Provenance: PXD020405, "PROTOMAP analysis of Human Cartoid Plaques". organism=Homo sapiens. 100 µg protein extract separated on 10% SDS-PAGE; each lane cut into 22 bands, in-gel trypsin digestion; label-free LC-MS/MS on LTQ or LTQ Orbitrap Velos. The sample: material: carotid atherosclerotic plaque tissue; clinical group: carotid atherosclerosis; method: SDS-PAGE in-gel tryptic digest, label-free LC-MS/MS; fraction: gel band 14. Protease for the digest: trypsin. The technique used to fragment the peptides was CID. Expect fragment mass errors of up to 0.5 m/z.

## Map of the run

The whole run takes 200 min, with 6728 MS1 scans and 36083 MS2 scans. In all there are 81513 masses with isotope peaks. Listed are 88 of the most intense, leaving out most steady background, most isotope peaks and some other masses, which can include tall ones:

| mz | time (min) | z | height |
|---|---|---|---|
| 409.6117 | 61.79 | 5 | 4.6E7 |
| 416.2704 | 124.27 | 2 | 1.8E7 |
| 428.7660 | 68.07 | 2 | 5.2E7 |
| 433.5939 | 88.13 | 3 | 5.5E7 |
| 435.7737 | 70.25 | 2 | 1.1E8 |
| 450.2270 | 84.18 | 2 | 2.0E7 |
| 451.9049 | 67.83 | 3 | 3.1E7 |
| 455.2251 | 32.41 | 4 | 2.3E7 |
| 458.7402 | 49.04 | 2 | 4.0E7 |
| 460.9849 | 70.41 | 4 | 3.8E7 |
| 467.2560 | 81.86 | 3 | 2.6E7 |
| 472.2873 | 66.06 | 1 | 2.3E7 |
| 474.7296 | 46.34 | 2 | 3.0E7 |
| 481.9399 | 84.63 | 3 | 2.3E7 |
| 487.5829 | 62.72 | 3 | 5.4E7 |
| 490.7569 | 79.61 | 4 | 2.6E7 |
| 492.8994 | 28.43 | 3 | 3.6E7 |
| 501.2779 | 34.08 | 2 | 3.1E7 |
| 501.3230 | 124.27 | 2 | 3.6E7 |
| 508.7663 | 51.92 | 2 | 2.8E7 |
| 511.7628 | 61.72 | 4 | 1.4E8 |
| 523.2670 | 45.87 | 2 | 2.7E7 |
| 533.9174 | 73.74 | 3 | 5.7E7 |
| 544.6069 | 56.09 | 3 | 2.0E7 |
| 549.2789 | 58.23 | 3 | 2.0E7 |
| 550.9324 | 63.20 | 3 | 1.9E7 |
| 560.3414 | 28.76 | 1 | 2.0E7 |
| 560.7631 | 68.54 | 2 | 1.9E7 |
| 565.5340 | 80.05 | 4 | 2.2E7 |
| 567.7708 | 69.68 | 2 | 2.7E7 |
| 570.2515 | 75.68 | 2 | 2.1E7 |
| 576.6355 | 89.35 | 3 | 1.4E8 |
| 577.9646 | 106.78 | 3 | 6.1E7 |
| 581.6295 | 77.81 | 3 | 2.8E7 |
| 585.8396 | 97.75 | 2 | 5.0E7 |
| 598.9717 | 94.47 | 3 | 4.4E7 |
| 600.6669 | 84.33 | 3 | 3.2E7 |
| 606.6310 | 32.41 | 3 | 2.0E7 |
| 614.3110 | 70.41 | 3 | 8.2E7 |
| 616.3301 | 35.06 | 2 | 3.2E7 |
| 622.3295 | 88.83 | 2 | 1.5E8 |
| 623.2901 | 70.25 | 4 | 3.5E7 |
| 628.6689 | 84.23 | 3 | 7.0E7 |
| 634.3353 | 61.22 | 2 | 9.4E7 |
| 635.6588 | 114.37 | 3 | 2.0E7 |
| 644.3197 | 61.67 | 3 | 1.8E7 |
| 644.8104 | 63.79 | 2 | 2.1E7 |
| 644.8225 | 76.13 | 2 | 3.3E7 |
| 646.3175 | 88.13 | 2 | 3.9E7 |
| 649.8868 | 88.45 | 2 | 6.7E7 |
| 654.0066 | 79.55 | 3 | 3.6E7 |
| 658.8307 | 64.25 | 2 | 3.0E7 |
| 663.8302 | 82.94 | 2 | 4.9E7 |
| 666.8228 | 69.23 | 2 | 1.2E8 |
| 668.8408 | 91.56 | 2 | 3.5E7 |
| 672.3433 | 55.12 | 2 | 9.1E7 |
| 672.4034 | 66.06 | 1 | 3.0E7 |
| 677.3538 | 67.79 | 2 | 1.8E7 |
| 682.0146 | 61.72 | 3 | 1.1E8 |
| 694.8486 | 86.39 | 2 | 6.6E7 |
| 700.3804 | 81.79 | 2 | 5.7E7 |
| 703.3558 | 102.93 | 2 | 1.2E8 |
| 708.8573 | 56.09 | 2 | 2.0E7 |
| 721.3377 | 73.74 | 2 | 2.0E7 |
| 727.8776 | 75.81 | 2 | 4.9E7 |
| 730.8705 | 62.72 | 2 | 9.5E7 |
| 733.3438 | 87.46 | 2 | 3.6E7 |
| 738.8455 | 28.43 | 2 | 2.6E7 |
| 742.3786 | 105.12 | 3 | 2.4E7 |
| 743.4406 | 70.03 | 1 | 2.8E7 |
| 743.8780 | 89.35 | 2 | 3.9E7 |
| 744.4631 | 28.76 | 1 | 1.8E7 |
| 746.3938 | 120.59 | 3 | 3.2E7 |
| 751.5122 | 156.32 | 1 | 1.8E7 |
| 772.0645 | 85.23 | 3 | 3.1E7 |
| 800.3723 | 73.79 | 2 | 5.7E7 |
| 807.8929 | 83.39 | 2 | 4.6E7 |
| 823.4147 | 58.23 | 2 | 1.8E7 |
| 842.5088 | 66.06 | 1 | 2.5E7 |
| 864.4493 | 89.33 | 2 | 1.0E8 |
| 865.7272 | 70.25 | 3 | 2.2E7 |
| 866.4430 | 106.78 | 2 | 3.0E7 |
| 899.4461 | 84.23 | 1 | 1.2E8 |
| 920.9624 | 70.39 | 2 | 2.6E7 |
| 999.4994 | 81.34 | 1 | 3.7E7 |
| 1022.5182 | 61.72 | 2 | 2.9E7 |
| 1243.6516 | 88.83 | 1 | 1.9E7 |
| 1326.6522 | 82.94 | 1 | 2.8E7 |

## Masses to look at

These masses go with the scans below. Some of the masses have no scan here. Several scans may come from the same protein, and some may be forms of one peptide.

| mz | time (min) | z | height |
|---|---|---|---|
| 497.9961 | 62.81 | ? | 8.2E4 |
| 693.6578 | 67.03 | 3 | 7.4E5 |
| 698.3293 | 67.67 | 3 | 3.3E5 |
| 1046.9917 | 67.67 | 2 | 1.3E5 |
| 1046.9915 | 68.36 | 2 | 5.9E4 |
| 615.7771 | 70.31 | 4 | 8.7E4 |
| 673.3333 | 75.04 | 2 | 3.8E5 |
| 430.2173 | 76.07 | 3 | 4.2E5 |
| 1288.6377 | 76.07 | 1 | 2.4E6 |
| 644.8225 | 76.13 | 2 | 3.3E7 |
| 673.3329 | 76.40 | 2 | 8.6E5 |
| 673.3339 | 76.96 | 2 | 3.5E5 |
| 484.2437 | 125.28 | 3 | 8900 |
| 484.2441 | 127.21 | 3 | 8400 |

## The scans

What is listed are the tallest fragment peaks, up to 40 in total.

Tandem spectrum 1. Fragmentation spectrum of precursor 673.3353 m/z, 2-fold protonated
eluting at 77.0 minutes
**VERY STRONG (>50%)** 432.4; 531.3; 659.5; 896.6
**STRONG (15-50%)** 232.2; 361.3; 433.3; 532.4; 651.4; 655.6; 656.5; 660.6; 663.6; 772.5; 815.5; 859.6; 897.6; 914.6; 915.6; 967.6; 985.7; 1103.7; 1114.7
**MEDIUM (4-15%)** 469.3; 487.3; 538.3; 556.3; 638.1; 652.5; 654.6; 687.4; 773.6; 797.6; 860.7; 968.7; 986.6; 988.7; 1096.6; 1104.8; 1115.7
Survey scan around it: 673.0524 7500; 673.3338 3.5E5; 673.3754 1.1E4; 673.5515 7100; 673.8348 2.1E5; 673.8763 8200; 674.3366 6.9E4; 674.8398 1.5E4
First choice: unassigned

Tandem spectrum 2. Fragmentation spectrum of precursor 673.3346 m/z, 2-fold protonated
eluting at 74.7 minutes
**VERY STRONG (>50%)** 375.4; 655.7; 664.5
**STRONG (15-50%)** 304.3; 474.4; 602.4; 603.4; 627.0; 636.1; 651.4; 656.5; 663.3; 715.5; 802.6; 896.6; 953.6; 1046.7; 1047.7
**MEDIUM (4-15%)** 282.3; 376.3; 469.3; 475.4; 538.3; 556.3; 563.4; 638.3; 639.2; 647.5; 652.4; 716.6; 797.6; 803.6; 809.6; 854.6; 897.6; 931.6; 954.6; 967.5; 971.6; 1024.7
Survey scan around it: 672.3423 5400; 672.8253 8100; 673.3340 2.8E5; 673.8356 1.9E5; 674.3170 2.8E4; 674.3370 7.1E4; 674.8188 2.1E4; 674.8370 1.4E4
First choice: E(+57.02)LDESLQVAER (65%)
Protein: Clusterin (CLU, P10909), if the peptide is right
Peak annotations:
  282.3 b2-H2O
  304.3 y2
  375.4 y3
  376.3 y3 isotope
  474.4 y4
  475.4 y4 isotope
  602.4 y5
  603.4 y5 isotope
  664.5 precursor-H2O++
  715.5 y6
  716.6 y6 isotope
  802.6 y7
  803.6 y7 isotope
  931.6 y8
  953.6 b8-H2O
  971.6 b8
  1024.7 b9-H2O
  1046.7 y9
  1047.7 y9 isotope

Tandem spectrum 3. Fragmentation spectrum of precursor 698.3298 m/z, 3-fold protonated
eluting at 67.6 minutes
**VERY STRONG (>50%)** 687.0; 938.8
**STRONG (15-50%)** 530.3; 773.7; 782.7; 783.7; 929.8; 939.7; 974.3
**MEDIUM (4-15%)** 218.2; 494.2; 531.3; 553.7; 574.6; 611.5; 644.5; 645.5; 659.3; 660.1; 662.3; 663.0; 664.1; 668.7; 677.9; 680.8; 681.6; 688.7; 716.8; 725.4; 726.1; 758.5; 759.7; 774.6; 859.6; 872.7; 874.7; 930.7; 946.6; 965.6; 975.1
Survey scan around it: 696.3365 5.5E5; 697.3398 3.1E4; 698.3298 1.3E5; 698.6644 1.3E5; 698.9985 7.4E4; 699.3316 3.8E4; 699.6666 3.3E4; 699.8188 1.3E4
First choice: C(+57.02)RE(+14.02)ILSVDC(+57.02)STNNPSQAK (40%) or C(+57.02)R(+14.02)EILSVDC(+57.02)STNNPSQAK (35%) or C(+57.02)REILSVD(+14.02)C(+57.02)STNNPSQAK (5%)
The site of the modification is ambiguous.
Protein: Clusterin (CLU, P10909)
Peak annotations for the leading candidate:
  218.2 y2
  530.3 y5
  531.3 y5 isotope
  553.7 y10++
  574.6 b9++
  611.5 y11++
  644.5 y6
  645.5 y6 isotope
  725.4 b12++
  758.5 y7
  759.7 y7 isotope
  773.7 b13-H2O++ or b6
  782.7 b13++
  859.6 y8
  872.7 b7
  874.7 b15++
  938.8 b16++
  946.6 y9
  974.3 b17++

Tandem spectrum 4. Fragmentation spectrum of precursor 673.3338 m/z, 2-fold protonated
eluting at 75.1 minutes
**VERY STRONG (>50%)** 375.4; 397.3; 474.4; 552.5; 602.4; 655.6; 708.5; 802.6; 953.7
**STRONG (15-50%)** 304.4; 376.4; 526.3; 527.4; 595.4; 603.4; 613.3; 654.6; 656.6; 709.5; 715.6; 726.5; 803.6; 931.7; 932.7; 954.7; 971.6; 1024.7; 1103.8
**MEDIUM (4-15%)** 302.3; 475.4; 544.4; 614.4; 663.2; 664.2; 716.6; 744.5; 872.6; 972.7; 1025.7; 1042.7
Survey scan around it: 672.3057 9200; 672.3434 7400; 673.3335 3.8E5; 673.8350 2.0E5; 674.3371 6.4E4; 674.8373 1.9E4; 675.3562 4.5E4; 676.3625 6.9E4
First choice: ELD(+57.02)ESLQVAER (80%) or ELDE(+57.02)SLQVAER (5%)
The site of the modification is ambiguous.
Protein: Clusterin (CLU, P10909)
Peak annotations for the leading candidate:
  304.4 y2
  375.4 y3
  376.4 y3 isotope
  397.3 b3-H2O
  474.4 y4
  475.4 y4 isotope
  544.4 b4
  552.5 y9++
  602.4 y5
  603.4 y5 isotope
  613.3 b5-H2O
  715.6 y6
  716.6 y6 isotope
  726.5 b6-H2O
  744.5 b6
  802.6 y7
  803.6 y7 isotope
  872.6 b7
  931.7 y8
  932.7 y8 isotope
  953.7 b8-H2O
  954.7 b8-H2O isotope
  971.6 b8
  972.7 b8 isotope
  1024.7 b9-H2O
  1025.7 b9-H2O isotope
  1042.7 b9
  1103.8 y9

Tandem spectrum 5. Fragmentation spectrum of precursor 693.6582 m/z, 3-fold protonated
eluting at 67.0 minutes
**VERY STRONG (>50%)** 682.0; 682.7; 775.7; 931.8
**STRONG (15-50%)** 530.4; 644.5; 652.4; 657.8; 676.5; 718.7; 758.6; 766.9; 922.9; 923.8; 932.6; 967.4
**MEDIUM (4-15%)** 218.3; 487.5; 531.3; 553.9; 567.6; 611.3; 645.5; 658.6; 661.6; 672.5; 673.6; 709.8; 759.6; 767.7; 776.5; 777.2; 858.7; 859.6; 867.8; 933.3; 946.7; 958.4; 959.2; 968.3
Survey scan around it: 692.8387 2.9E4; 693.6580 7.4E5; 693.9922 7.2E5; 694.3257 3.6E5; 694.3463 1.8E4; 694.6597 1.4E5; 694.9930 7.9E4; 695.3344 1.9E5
First choice: C(+57.02)REILSVDC(+57.02)STNNPSQAK (99%)
Protein: Clusterin (CLU, P10909)
Peak annotations:
  218.3 y2
  487.5 b8++
  530.4 y5
  531.3 y5 isotope
  553.9 y10++
  567.6 b9++
  644.5 y6
  645.5 y6 isotope
  672.5 b5
  718.7 b12++
  758.6 y7
  775.7 b13++
  858.7 b7
  859.6 y8
  867.8 b15++
  922.9 b16-H2O++
  931.8 b16++
  946.7 y9
  967.4 b17++

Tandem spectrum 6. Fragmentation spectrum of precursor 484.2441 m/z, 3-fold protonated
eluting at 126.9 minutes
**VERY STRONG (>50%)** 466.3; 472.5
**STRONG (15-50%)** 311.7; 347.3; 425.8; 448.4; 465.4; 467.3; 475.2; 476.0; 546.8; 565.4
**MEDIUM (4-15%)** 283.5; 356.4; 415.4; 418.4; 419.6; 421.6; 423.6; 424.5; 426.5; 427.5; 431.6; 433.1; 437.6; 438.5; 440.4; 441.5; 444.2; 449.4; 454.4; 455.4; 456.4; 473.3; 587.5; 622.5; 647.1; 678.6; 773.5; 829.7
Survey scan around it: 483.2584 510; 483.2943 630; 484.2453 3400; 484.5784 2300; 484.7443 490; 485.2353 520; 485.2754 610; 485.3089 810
First choice: ASSIIDELFQD(+57.02)R (70%)
Protein: Clusterin (CLU, P10909), if the peptide is right
Peak annotations:
  311.7 y4++
  347.3 y2
  415.4 b8++
  433.1 y6++
  454.4 b5-H2O
  472.5 b5
  475.2 y3
  546.8 y8++
  587.5 b6
  622.5 y4
  647.1 y10++
  829.7 b8

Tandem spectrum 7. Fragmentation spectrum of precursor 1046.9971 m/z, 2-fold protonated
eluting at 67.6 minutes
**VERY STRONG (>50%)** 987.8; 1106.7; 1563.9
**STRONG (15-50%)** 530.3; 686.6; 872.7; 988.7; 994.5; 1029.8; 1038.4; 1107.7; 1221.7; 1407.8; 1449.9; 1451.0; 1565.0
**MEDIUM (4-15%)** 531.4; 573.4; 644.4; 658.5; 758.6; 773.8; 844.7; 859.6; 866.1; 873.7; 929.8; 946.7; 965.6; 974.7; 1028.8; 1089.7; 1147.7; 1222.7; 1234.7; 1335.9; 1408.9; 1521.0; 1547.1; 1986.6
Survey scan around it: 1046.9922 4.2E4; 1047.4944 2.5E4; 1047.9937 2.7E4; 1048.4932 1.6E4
First choice: C(+57.02)RE(+14.02)ILSVDC(+57.02)STNNPSQAK (45%) or C(+57.02)R(+14.02)EILSVDC(+57.02)STNNPSQAK (40%)
The site of the modification is ambiguous.
Protein: Clusterin (CLU, P10909)
Peak annotations for the leading candidate:
  530.3 y5
  531.4 y5 isotope
  573.4 b4
  644.4 y6
  658.5 a5
  686.6 b5
  758.6 y7
  773.8 b6 or b13-H2O++
  844.7 a7
  859.6 y8
  872.7 b7
  873.7 b7 isotope
  946.7 y9
  987.8 b8
  988.7 b8 isotope
  1038.4 precursor-H2O++
  1089.7 y10-NH3
  1106.7 y10
  1107.7 y10 isotope
  1147.7 b9
  1221.7 y11
  1222.7 y11 isotope
  1234.7 b10
  1335.9 b11
  1407.8 y13
  1408.9 y13 isotope
  1449.9 b12
  1451.0 b12 isotope
  1521.0 y14
  1563.9 b13
  1565.0 b13 isotope

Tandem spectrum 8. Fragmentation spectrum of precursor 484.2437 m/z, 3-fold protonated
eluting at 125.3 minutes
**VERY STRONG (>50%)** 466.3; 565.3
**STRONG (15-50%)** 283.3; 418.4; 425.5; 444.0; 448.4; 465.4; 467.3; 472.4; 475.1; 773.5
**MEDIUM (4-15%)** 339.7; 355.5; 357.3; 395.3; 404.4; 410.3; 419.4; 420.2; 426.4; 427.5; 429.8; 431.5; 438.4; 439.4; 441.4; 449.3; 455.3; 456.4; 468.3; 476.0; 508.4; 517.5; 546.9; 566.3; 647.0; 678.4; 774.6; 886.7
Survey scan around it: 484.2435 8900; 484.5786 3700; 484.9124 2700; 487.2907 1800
First choice: ASSIID(+57.02)ELFQDR (60%) or ASSIIDE(+57.02)LFQDR (30%)
The site of the modification is ambiguous.
Protein: Clusterin (CLU, P10909)
Peak annotations for the leading candidate:
  283.3 y4++
  395.3 y6-H2O++
  404.4 y6++
  418.4 y3
  419.4 y3 isotope
  444.0 b8++
  472.4 b5
  508.4 b9-H2O++
  517.5 b9++
  546.9 y8++
  565.3 y4
  566.3 y4 isotope
  647.0 y10++
  678.4 y5
  773.5 b7
  774.6 b7 isotope
  886.7 b8

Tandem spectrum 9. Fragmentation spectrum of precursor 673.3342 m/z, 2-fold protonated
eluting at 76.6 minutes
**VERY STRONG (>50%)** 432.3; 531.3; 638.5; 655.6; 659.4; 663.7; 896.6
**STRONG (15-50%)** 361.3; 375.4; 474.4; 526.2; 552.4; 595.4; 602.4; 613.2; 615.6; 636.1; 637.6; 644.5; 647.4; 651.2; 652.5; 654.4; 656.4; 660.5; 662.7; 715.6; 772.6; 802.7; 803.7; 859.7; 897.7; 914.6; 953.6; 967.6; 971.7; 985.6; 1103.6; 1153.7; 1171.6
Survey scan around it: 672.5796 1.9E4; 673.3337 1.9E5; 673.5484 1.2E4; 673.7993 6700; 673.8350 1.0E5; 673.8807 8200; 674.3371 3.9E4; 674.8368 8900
First choice: ELDESLQVAE(+57.02)R (70%) or ELD(+57.02)ESLQVAER (10%) or ELDE(+57.02)SLQVAER (10%)
The site of the modification is ambiguous.
Protein: Clusterin (CLU, P10909)
Peak annotations for the leading candidate:
  361.3 y2
  432.3 y3
  531.3 y4
  552.4 y9++
  659.4 y5
  660.5 y5 isotope
  772.6 y6
  859.7 y7
  896.6 b8-H2O
  897.7 b8-H2O isotope
  914.6 b8
  967.6 b9-H2O
  985.6 b9
  1103.6 y9
  1153.7 b10-H2O
  1171.6 b10

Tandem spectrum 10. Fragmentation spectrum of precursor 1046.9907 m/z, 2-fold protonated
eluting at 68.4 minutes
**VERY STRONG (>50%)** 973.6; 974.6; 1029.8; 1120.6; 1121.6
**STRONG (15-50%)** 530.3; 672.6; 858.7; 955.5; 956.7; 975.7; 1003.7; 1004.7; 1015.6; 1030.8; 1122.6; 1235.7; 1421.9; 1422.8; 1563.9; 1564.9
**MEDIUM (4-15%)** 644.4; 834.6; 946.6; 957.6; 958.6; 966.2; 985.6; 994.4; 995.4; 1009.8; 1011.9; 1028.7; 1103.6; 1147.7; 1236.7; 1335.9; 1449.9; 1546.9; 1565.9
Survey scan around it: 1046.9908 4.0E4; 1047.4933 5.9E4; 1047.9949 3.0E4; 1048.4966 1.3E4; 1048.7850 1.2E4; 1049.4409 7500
First choice: C(+57.02)REILSVDC(+71.04)STNNPSQAK (40%)
Protein: Clusterin (CLU, P10909), if the peptide is right
Peak annotations:
  530.3 y5
  644.4 y6
  672.6 b5
  858.7 b7
  946.6 y9
  956.7 b8-NH3
  957.6 b8-NH3 isotope
  973.6 b8
  974.6 b8 isotope
  1103.6 y10-NH3
  1120.6 y10
  1121.6 y10 isotope
  1147.7 b9
  1235.7 y11
  1236.7 y11 isotope
  1335.9 b11
  1421.9 y13
  1422.8 y13 isotope
  1449.9 b12
  1546.9 b13-NH3
  1563.9 b13
  1564.9 b13 isotope

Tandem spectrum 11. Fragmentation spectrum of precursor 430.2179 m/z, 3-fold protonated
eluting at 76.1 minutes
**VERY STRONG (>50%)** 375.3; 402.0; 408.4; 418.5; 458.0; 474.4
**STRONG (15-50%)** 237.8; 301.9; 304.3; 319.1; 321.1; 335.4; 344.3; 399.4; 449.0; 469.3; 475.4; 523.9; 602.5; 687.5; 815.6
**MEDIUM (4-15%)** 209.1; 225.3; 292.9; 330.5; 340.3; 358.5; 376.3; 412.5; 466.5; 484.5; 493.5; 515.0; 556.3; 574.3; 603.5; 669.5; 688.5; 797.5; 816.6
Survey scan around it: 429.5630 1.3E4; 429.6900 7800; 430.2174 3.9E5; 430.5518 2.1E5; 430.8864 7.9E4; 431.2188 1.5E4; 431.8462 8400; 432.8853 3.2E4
First choice: ELDESLQVAER (99%)
Protein: Clusterin (CLU, P10909)
Peak annotations:
  225.3 b2-H2O
  237.8 y4++
  292.9 y5-H2O++
  301.9 y5++
  304.3 y2
  335.4 b6-H2O++
  340.3 b3-H2O
  344.3 b6++
  358.5 y6++
  375.3 y3
  376.3 y3 isotope
  399.4 b7-H2O++
  402.0 y7++
  408.4 b7++
  449.0 b8-H2O++
  458.0 b8++
  466.5 y8++
  469.3 b4-H2O
  474.4 y4
  475.4 y4 isotope
  484.5 b9-H2O++
  493.5 b9++
  515.0 y9-H2O++
  523.9 y9++
  556.3 b5-H2O
  574.3 b5
  602.5 y5
  603.5 y5 isotope
  669.5 b6-H2O
  687.5 b6
  688.5 b6 isotope
  797.5 b7-H2O
  815.6 b7
  816.6 b7 isotope

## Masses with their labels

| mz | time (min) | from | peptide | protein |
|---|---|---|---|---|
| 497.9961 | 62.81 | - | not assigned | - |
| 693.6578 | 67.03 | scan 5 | C(+57.02)REILSVDC(+57.02)STNNPSQAK | CLU |
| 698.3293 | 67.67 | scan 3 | C(+57.02)RE(+14.02)ILSVDC(+57.02)STNNPSQAK (site uncertain) | CLU |
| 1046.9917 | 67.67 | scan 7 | C(+57.02)RE(+14.02)ILSVDC(+57.02)STNNPSQAK (site uncertain) | CLU |
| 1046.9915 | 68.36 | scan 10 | C(+57.02)REILSVDC(+71.04)STNNPSQAK (only a guess) | CLU, if the peptide is right |
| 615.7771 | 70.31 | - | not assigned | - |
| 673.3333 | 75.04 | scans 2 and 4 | ELD(+57.02)ESLQVAER (site uncertain) | CLU |
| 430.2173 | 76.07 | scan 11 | ELDESLQVAER | CLU |
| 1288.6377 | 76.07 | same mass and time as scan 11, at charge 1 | ELDESLQVAER | CLU |
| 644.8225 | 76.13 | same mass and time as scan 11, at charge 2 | ELDESLQVAER | CLU |
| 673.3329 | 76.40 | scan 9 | ELDESLQVAE(+57.02)R (site uncertain) | CLU |
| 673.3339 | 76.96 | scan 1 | not assigned | - |
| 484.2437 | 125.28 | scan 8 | ASSIID(+57.02)ELFQDR (site uncertain) | CLU |
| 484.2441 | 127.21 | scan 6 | ASSIIDELFQD(+57.02)R (uncertain) | CLU, if the peptide is right |

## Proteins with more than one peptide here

- Scans 3, 4, 5, 7, 8, 9 and 11: 3 peptides of Clusterin (CLU, P10909). These scans cover residues 183-194, 305-322 and 326-336 of its 449 residues. Scans 2, 6 and 10 may belong here too.